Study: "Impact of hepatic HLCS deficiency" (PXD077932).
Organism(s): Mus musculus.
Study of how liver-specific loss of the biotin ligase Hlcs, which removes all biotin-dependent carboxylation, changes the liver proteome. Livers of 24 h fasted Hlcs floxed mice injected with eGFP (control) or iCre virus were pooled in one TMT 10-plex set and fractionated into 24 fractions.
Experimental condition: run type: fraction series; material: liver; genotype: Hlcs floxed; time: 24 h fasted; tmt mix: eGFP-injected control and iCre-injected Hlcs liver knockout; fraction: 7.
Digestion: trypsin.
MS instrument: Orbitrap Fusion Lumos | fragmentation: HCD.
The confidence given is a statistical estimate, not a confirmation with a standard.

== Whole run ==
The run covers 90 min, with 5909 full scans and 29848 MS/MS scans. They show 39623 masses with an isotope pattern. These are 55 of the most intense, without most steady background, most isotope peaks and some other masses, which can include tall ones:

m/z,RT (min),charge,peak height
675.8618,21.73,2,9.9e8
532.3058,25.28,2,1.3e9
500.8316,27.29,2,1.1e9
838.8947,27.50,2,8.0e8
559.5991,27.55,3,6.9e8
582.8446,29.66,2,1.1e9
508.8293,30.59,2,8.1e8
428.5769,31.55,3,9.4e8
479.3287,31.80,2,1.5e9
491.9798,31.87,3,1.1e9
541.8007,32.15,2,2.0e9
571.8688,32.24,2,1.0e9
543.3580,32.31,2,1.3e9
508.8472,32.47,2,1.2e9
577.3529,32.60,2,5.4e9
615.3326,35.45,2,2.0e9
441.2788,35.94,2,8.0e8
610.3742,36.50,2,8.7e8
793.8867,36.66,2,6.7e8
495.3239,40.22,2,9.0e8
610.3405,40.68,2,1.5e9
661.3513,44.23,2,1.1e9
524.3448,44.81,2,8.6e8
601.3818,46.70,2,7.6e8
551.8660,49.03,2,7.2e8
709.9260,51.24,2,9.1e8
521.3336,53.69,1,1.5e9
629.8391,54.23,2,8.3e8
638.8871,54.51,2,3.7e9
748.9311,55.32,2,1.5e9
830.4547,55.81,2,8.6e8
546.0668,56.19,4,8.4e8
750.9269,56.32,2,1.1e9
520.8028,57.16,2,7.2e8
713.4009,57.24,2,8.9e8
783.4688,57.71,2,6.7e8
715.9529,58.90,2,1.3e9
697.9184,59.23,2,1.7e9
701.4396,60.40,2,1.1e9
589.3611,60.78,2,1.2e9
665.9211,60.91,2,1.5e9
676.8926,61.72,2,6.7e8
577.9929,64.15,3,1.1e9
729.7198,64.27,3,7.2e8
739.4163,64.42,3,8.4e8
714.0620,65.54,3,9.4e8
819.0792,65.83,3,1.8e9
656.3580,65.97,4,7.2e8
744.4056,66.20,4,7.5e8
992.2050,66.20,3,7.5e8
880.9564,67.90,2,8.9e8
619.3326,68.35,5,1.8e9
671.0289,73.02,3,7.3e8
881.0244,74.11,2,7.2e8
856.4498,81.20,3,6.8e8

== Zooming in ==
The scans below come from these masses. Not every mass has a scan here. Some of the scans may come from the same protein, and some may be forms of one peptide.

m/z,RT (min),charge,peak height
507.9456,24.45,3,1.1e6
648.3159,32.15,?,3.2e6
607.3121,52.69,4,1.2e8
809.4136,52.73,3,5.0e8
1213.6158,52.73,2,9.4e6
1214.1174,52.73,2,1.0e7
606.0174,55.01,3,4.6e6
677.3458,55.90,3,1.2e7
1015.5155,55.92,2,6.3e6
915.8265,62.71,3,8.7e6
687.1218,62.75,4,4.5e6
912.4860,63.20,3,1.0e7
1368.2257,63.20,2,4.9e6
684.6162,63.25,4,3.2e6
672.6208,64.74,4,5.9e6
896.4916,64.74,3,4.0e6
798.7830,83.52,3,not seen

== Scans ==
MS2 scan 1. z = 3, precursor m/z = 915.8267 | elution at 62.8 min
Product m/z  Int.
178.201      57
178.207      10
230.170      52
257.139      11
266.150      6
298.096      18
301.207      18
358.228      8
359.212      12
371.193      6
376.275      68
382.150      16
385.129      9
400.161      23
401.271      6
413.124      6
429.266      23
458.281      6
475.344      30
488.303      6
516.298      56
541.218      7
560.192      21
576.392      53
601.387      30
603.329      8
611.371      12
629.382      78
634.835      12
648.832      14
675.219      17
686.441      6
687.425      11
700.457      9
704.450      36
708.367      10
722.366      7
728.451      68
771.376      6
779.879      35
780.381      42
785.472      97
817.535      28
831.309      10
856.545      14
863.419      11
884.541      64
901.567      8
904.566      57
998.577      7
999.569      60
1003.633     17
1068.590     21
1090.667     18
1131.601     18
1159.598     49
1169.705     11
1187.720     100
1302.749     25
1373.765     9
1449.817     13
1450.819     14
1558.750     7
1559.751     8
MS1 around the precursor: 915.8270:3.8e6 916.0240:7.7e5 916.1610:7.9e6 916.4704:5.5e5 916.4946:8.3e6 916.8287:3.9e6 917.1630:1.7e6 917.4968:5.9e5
Marked peaks:
376.275 → y1
475.344 → y2
576.392 → y3
704.450 → y4
817.535 → y5
904.566 → y6
1003.633 → y7
1090.667 → y8
1187.720 → y9
1302.749 → y10
1449.817 → y11
301.207 → b1
358.228 → b2
429.266 → b3
516.298 → b4
629.382 → b5
728.451 → b6
785.472 → b7
884.541 → b8
999.569 → b9
1159.598 → b10
648.832 → b11++
722.366 → b12++
1558.750 → b13
779.879 → b13++
686.441 → y4-H2O
687.425 → y4-NH3
1169.705 → y9-H2O
611.371 → b5-H2O
401.271 → a3
488.303 → a4
601.387 → a5
700.457 → a6
856.545 → a8
1131.601 → a10
298.096 → internal C[+57.0215]H
371.193 → internal VGVN[+0.9840]
400.161 → internal HFD
413.124 → internal N[+0.9840]C[+57.0215]H
560.192 → internal N[+0.9840]C[+57.0215]HF
230.170 → cleaved tag
780.381 → b13++ isotope
1450.819 → y11 isotope
1559.751 → b13 isotope
Likeliest peptide: [+229.1629]-AGASIVGVN[+0.9840]C[+57.0215]HFDPSVSLQTVK[+229.1629] (0.99)

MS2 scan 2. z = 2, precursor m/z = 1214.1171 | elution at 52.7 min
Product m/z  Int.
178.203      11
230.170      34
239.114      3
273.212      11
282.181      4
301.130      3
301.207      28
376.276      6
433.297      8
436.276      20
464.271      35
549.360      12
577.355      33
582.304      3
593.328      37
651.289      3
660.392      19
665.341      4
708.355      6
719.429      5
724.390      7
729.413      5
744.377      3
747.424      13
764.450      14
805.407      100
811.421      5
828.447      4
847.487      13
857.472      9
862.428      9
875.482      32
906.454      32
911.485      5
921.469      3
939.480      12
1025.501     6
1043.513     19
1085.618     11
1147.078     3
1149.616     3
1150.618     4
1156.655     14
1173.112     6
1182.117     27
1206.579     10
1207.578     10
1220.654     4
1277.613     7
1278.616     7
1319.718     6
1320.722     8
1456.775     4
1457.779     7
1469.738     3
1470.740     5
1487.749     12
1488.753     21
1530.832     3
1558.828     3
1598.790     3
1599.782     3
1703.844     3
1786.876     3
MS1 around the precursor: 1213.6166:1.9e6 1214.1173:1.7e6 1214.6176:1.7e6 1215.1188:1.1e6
Marked peaks:
376.276 → y1
433.297 → y2
593.328 → y3
708.355 → y4
805.407 → y5
906.454 → y6
1043.513 → y7
1206.579 → y8
1277.613 → y9
1487.749 → y11
744.377 → y11++
301.207 → b1
464.271 → b2
577.355 → b3
724.390 → b4
811.421 → b5
939.480 → b6
1149.616 → b8
1220.654 → b9
1025.501 → y7-H2O
1469.738 → y11-H2O
1598.790 → y12-NH3
660.392 → b4-CH4SO
747.424 → b5-CH4SO
875.482 → b6-CH4SO
921.469 → b6-H2O
1085.618 → b8-CH4SO
1156.655 → b9-CH4SO
1319.718 → b10-CH4SO
1456.775 → b11-CH4SO
273.212 → a1
436.276 → a2
549.360 → a3
911.485 → a6
239.114 → internal HT
282.181 → internal PLA
301.130 → internal YH
582.304 → internal PLAYH
230.170 → cleaved tag
1150.618 → b8 isotope
1207.578 → y8 isotope
1278.616 → y9 isotope
1320.722 → b10-CH4SO isotope
1457.779 → b11-CH4SO isotope
1470.740 → y11-H2O isotope
1488.753 → y11 isotope
1599.782 → y12-NH3 isotope
Likeliest peptide: [+229.1629]-AYLM[+15.9949]SQPLAYHTPDC[+57.0215]GK[+229.1629] with an M+1 precursor (0.99)

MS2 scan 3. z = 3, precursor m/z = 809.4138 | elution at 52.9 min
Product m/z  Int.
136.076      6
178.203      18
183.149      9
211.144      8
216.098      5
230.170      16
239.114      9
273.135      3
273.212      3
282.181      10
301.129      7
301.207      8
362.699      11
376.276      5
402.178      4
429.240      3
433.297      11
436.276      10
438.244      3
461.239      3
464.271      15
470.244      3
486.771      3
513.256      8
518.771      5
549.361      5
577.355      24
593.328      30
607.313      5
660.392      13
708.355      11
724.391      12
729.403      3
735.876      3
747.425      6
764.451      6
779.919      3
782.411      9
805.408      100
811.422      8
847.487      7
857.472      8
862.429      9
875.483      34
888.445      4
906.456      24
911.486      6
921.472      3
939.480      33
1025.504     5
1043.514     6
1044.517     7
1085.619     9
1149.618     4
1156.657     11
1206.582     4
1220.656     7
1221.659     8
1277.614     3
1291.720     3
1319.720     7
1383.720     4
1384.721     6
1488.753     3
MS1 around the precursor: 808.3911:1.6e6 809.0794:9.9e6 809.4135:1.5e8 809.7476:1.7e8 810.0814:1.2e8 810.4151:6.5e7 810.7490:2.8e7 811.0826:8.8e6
Marked peaks:
376.276 → y1
433.297 → y2
593.328 → y3
708.355 → y4
805.408 → y5
906.456 → y6
1043.514 → y7
1206.582 → y8
1277.614 → y9
301.207 → b1
464.271 → b2
577.355 → b3
724.391 → b4
811.422 → b5
939.480 → b6
1149.618 → b8
1220.656 → b9
1383.720 → b10
888.445 → y6-H2O
1025.504 → y7-H2O
513.256 → y7-H2O++
660.392 → b4-CH4SO
747.425 → b5-CH4SO
875.483 → b6-CH4SO
921.472 → b6-H2O
1085.619 → b8-CH4SO
1156.657 → b9-CH4SO
1319.720 → b10-CH4SO
273.212 → a1
436.276 → a2
549.361 → a3
911.486 → a6
183.149 → internal PL-CO
211.144 → internal PL
216.098 → internal SQ
239.114 → internal HT
273.135 → internal YH-CO
282.181 → internal PLA
301.129 → internal YH
402.178 → internal YHT
136.076 → Y immonium
230.170 → cleaved tag
1044.517 → y7 isotope
1221.659 → b9 isotope
1384.721 → b10 isotope
Likeliest peptide: [+229.1629]-AYLM[+15.9949]SQPLAYHTPDC[+57.0215]GK[+229.1629] (0.99)

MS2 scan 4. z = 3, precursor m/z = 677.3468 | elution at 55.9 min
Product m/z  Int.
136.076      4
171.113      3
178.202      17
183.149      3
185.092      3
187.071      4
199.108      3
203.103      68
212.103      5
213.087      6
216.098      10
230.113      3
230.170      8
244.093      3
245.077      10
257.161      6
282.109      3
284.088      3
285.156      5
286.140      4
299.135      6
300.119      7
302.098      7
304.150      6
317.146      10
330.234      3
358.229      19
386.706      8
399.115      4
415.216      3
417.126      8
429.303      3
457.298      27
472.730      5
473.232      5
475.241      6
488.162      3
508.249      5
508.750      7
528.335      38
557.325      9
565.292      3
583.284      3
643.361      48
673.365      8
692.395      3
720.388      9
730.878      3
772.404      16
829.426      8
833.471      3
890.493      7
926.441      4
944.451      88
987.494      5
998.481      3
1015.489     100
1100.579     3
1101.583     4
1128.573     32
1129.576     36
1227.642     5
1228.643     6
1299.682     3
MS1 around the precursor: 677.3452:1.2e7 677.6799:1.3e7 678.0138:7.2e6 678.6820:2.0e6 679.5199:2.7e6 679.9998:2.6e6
Marked peaks:
203.103 → y2
304.150 → y3
358.229 → b1
457.298 → b2
528.335 → b3
643.361 → b4
772.404 → b5
829.426 → b6
944.451 → b7
1015.489 → b8
1128.573 → b9
1227.642 → b10
185.092 → y2-H2O
286.140 → y3-H2O
926.441 → b7-H2O
330.234 → a1
429.303 → a2
987.494 → a8
1100.579 → a9
171.113 → internal VA
187.071 → internal AD
199.108 → internal TP
212.103 → internal QT-H2O
216.098 → internal SQ
230.113 → internal QT
244.093 → internal GDA
245.077 → internal DE
284.088 → internal DEG-H2O
285.156 → internal VAGG
299.135 → internal SQT-H2O
302.098 → internal DEG
317.146 → internal SQT
417.126 → internal DEGD
230.170 → cleaved tag
1101.583 → a9 isotope
1129.576 → b9 isotope
1228.643 → b10 isotope
Likeliest peptide: [+229.1629]-QVADEGDALVAGGVSQTPS (0.99)

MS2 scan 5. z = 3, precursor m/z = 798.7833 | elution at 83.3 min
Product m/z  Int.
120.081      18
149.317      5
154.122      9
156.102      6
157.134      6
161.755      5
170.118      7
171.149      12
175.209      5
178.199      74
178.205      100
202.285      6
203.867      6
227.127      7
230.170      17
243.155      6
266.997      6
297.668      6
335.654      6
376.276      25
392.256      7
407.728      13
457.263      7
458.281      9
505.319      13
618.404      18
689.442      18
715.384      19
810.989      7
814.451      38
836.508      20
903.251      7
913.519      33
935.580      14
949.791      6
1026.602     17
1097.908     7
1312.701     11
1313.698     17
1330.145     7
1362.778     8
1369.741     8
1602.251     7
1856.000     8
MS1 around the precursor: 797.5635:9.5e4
Marked peaks:
376.276 → y1
505.319 → y2
618.404 → y3
689.442 → y4
836.508 → y5
935.580 → y6
458.281 → b2
715.384 → b5
814.451 → b6
913.519 → b7
1026.602 → b8
1312.701 → b12
120.081 → F immonium
230.170 → cleaved tag
1313.698 → b12 isotope
Likeliest peptide: [+229.1629]-LN[+0.9840]AGEVVIGDGGFVFALEK[+229.1629] (0.98)

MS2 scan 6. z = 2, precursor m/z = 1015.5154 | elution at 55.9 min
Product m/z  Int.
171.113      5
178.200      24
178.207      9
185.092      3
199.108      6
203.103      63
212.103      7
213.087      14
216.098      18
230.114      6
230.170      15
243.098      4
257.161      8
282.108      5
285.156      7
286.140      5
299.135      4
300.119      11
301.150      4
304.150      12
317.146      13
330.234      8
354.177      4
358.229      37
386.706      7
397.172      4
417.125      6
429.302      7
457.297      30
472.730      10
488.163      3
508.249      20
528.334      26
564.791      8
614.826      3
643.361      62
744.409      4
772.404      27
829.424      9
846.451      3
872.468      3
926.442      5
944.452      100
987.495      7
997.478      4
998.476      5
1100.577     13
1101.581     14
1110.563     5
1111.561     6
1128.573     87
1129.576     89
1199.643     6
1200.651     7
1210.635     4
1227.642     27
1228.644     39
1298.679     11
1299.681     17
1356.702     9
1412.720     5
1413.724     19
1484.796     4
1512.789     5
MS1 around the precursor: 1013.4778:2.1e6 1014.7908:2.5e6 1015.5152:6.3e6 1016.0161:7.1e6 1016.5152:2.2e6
Same neutral mass as scan 4, in a different charge state and at about the same time. The peaks in common include scan 4's b4, b5, b6, b7, b9, b10, y2 and y3.
Marked peaks:
203.103 → y2
304.150 → y3
358.229 → b1
457.297 → b2
528.334 → b3
643.361 → b4
772.404 → b5
829.424 → b6
944.452 → b7
1128.573 → b9
1227.642 → b10
1298.679 → b11
1412.720 → b13
185.092 → y2-H2O
286.140 → y3-H2O
926.442 → b7-H2O
997.478 → b8-H2O
1110.563 → b9-H2O
330.234 → a1
429.302 → a2
744.409 → a5
1100.577 → a9
1199.643 → a10
171.113 → internal VA
199.108 → internal TP
212.103 → internal QT-H2O
216.098 → internal SQ
230.114 → internal QT
285.156 → internal VAGG
299.135 → internal SQT-H2O
301.150 → internal GGVS
317.146 → internal SQT
417.125 → internal DEGD
230.170 → cleaved tag
998.476 → b8-H2O isotope
1101.581 → a9 isotope
1111.561 → b9-H2O isotope
1129.576 → b9 isotope
1200.651 → a10 isotope
1228.644 → b10 isotope
1299.681 → b11 isotope
Likeliest peptide: [+229.1629]-QVADEGDALVAGGVSQTPS (0.99)

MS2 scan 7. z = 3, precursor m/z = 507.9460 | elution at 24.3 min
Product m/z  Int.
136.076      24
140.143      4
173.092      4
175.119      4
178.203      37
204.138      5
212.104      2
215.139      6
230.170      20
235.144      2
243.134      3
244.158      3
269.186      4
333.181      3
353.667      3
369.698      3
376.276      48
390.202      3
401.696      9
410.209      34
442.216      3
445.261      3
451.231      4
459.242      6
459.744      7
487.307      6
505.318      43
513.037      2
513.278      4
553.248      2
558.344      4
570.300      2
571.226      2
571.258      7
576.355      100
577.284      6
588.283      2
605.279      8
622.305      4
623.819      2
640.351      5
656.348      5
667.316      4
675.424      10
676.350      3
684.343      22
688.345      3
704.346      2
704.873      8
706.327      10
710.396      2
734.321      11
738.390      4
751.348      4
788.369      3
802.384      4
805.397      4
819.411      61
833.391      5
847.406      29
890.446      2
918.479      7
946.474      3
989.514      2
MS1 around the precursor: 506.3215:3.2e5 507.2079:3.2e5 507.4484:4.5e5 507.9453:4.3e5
Marked peaks:
376.276 → y1
505.318 → y2
576.355 → y3
675.424 → y4
640.351 → y9++
704.873 → y10++
243.134 → b2
513.278 → b4
570.300 → b5
684.343 → b6
847.406 → b7
946.474 → b8
487.307 → y2-H2O
244.158 → y2-H2O++
558.344 → y3-H2O
667.316 → b6-NH3
215.139 → a2
656.348 → a6
819.411 → a7
918.479 → a8
442.216 → internal NRGN
136.076 → Y immonium
230.170 → cleaved tag
Likeliest peptide: LENRGNYVAEK[+229.1629] (0.99)

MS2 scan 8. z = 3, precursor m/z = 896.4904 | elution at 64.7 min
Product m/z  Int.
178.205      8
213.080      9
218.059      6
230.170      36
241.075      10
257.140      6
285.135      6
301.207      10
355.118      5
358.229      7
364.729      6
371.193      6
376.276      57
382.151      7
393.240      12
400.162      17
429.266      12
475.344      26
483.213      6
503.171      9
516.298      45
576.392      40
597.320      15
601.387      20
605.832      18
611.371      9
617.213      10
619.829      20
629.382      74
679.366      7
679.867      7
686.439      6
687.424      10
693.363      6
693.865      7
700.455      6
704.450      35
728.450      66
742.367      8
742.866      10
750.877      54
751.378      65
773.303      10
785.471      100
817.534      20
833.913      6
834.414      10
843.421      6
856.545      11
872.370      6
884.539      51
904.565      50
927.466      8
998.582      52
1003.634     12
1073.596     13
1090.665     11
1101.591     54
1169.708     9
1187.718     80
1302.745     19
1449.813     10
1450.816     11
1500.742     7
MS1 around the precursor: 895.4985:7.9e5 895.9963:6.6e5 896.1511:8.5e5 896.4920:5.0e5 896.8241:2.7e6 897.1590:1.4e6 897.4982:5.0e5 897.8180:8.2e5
Against scan 1, this peptide measures about 58.01 Da lighter. The peaks in common include that scan's y4, y5, y6, y7, y8, y9, y10 and y11. Shifted by that mass, divided by the ion's charge: that scan's b10 to 1101.591, b11++ to 619.829, b12++ to 693.363, b13 to 1500.742, b13++ to 750.877.
Marked peaks:
376.276 → y1
475.344 → y2
576.392 → y3
704.450 → y4
817.534 → y5
904.565 → y6
1003.634 → y7
1090.665 → y8
1187.718 → y9
1302.745 → y10
1449.813 → y11
301.207 → b1
358.229 → b2
429.266 → b3
516.298 → b4
629.382 → b5
728.450 → b6
785.471 → b7
884.539 → b8
998.582 → b9
1101.591 → b10
619.829 → b11++
693.363 → b12++
1500.742 → b13
750.877 → b13++
686.439 → y4-H2O
687.424 → y4-NH3
1169.708 → y9-H2O
611.371 → b5-H2O
742.367 → b13-NH3++
833.913 → b15-H2O++
601.387 → a5
700.455 → a6
856.545 → a8
1073.596 → a10
213.080 → internal CH-CO
218.059 → internal NC
241.075 → internal CH
257.140 → internal HF-CO
285.135 → internal HF
355.118 → internal NCH
371.193 → internal PSVS
400.162 → internal HFD
503.171 → internal CHFD
230.170 → cleaved tag
693.865 → b12++ isotope
742.866 → b13-NH3++ isotope
751.378 → b13++ isotope
834.414 → b15-H2O++ isotope
1450.816 → y11 isotope
Likeliest peptide: [+229.1629]-AGASIVGVNCHFDPSVSLQTVK[+229.1629] (0.99)

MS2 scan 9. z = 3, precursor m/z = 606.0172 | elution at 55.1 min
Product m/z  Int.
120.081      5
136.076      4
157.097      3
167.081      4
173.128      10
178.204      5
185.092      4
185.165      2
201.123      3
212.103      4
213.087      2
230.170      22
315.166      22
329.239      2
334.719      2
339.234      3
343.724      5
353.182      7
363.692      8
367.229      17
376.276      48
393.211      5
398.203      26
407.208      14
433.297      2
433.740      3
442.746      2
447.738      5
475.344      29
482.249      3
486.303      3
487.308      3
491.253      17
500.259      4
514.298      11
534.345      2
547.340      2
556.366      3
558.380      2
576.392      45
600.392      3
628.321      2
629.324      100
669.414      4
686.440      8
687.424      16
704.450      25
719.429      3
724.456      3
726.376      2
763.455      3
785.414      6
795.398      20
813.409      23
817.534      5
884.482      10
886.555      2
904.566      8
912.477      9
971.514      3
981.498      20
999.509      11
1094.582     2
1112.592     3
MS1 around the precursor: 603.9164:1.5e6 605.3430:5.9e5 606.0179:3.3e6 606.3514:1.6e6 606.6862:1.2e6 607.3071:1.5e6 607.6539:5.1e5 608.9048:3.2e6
Compared with scan 8, this peptide measures about 871.42 Da lighter. Shared peaks include scan 8's y1, y2, y3, y4, y5 and y6. Moved by the same mass, divided by the ion's charge: that scan's b13 to 629.324 (b3 here), b13++ to 315.166 (b3++ here).
Marked peaks:
376.276 → y1
475.344 → y2
576.392 → y3
704.450 → y4
817.534 → y5
904.566 → y6
367.229 → b1
514.298 → b2
629.324 → b3
315.166 → b3++
726.376 → b4
363.692 → b4++
813.409 → b5
407.208 → b5++
912.477 → b6
999.509 → b7
500.259 → b7++
1112.592 → b8
558.380 → y3-H2O
686.440 → y4-H2O
687.424 → y4-NH3
343.724 → y4-H2O++
886.555 → y6-H2O
795.398 → b5-H2O
398.203 → b5-H2O++
447.738 → b6-H2O++
981.498 → b7-H2O
491.253 → b7-H2O++
1094.582 → b8-H2O
339.234 → a1
486.303 → a2
785.414 → a5
884.482 → a6
971.514 → a7
157.097 → internal PS-CO
167.081 → internal PS-H2O
173.128 → internal SL-CO
185.092 → internal PS
201.123 → internal SL
213.087 → internal DP
120.081 → F immonium
230.170 → cleaved tag
Likeliest peptide: [+229.1629]-HFDPSVSLQTVK[+229.1629] (0.99)

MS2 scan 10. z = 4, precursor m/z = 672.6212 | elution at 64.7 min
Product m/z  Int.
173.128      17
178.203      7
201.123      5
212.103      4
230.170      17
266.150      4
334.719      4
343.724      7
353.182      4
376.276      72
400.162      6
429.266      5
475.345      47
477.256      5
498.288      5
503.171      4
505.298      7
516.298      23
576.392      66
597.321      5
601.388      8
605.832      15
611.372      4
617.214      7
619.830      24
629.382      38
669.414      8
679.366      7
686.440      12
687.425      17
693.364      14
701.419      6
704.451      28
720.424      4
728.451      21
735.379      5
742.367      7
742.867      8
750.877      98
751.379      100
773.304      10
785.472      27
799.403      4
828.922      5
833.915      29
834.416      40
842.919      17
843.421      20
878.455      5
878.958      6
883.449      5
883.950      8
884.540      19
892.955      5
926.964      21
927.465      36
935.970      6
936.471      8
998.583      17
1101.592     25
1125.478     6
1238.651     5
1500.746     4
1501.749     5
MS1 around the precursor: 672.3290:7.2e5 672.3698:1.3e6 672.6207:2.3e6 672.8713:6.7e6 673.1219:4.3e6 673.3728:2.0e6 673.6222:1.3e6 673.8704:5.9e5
Same neutral mass as scan 8, in a different charge state and at about the same time. Recurring here: that scan's b11++, b12++, b13, b13++, y1, y2, y3 and y4.
Marked peaks:
376.276 → y1
475.345 → y2
576.392 → y3
704.451 → y4
429.266 → b3
516.298 → b4
629.382 → b5
728.451 → b6
785.472 → b7
884.540 → b8
998.583 → b9
1101.592 → b10
1238.651 → b11
619.830 → b11++
693.364 → b12++
1500.746 → b13
750.877 → b13++
799.403 → b14++
842.919 → b15++
935.970 → b17++
686.440 → y4-H2O
687.425 → y4-NH3
343.724 → y4-H2O++
498.288 → b4-H2O
611.372 → b5-H2O
742.367 → b13-NH3++
833.915 → b15-H2O++
883.449 → b16-H2O++
926.964 → b17-H2O++
927.465 → b17-NH3++
601.388 → a5
173.128 → internal SI-CO
201.123 → internal SI
400.162 → internal HFD
503.171 → internal CHFD
230.170 → cleaved tag
742.867 → b13-NH3++ isotope
751.379 → b13++ isotope
834.416 → b15-H2O++ isotope
843.421 → b15++ isotope
883.950 → b16-H2O++ isotope
936.471 → b17++ isotope
1501.749 → b13 isotope
Likeliest peptide: [+229.1629]-AGASIVGVNCHFDPSVSLQTVK[+229.1629] (0.99)

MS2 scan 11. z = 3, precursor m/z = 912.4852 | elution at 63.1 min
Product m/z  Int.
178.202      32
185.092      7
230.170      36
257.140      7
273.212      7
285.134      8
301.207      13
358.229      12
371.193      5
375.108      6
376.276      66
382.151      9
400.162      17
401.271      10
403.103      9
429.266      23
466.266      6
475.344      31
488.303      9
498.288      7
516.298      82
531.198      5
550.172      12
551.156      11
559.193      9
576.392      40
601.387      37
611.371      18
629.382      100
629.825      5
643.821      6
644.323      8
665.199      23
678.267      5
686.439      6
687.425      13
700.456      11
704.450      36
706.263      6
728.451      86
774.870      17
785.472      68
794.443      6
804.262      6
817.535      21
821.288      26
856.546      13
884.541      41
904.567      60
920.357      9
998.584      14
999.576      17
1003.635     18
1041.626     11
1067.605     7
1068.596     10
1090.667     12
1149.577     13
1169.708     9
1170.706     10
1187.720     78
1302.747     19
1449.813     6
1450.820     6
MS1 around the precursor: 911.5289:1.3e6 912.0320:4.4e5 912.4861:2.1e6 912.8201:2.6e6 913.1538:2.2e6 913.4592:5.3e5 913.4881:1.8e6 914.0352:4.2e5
Against scan 10, the neutral mass is about 47.98 Da heavier. The peaks in common include scan 10's b6, b7, b8, b9, y1, y2, y3 and y4. Moved by the same mass, divided by the ion's charge: scan 10's b10 to 1149.577, b11++ to 643.821, b13++ to 774.870.
Marked peaks:
376.276 → y1
475.344 → y2
576.392 → y3
704.450 → y4
817.535 → y5
904.567 → y6
1003.635 → y7
1090.667 → y8
1187.720 → y9
1302.747 → y10
1449.813 → y11
301.207 → b1
358.229 → b2
429.266 → b3
516.298 → b4
629.382 → b5
728.451 → b6
785.472 → b7
884.541 → b8
998.584 → b9
1149.577 → b10
643.821 → b11++
774.870 → b13++
686.439 → y4-H2O
687.425 → y4-NH3
1169.708 → y9-H2O
498.288 → b4-H2O
611.371 → b5-H2O
273.212 → a1
401.271 → a3
488.303 → a4
601.387 → a5
700.456 → a6
856.546 → a8
185.092 → internal PS
257.140 → internal HF-CO
285.134 → internal HF
371.193 → internal PSVS
400.162 → internal HFD
403.103 → internal NC[+47.9847]H
550.172 → internal NC[+47.9847]HF
551.156 → internal C[+47.9847]HFD
230.170 → cleaved tag
644.323 → b11++ isotope
1170.706 → y9-H2O isotope
1450.820 → y11 isotope
Likeliest peptide: [+229.1629]-AGASIVGVNC[+47.9847]HFDPSVSLQTVK[+229.1629] (0.90)

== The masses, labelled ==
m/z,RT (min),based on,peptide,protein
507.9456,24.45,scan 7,LENRGNYVAEK[+229.1629],Bhmt
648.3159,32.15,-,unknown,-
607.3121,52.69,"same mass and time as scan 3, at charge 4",[+229.1629]-AYLM[+15.9949]SQPLAYHTPDC[+57.0215]GK[+229.1629],Bhmt
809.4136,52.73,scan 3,[+229.1629]-AYLM[+15.9949]SQPLAYHTPDC[+57.0215]GK[+229.1629],Bhmt
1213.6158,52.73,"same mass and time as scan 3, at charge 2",[+229.1629]-AYLM[+15.9949]SQPLAYHTPDC[+57.0215]GK[+229.1629],Bhmt
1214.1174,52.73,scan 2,[+229.1629]-AYLM[+15.9949]SQPLAYHTPDC[+57.0215]GK[+229.1629] with an M+1 precursor,Bhmt
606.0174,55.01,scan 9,[+229.1629]-HFDPSVSLQTVK[+229.1629],Bhmt
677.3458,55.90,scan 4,[+229.1629]-QVADEGDALVAGGVSQTPS,Bhmt
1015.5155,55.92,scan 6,[+229.1629]-QVADEGDALVAGGVSQTPS,Bhmt
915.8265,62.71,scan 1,[+229.1629]-AGASIVGVN[+0.9840]C[+57.0215]HFDPSVSLQTVK[+229.1629],Bhmt
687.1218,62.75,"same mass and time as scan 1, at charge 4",[+229.1629]-AGASIVGVN[+0.9840]C[+57.0215]HFDPSVSLQTVK[+229.1629],Bhmt
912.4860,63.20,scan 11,[+229.1629]-AGASIVGVNC[+47.9847]HFDPSVSLQTVK[+229.1629],Bhmt
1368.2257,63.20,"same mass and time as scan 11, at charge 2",[+229.1629]-AGASIVGVNC[+47.9847]HFDPSVSLQTVK[+229.1629],Bhmt
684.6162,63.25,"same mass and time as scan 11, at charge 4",[+229.1629]-AGASIVGVNC[+47.9847]HFDPSVSLQTVK[+229.1629],Bhmt
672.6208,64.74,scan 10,[+229.1629]-AGASIVGVNCHFDPSVSLQTVK[+229.1629],Bhmt
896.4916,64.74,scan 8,[+229.1629]-AGASIVGVNCHFDPSVSLQTVK[+229.1629],Bhmt
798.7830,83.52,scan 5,[+229.1629]-LN[+0.9840]AGEVVIGDGGFVFALEK[+229.1629],Bhmt

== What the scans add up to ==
- Scans 1, 2, 3, 4, 5, 6, 7, 8, 9, 10 and 11: 6 peptides of Betaine--homocysteine S-methyltransferase 1 (Bhmt, O35490). These scans cover residues 17-35, 83-93, 109-127, 208-229 and 242-258 of its 407 residues.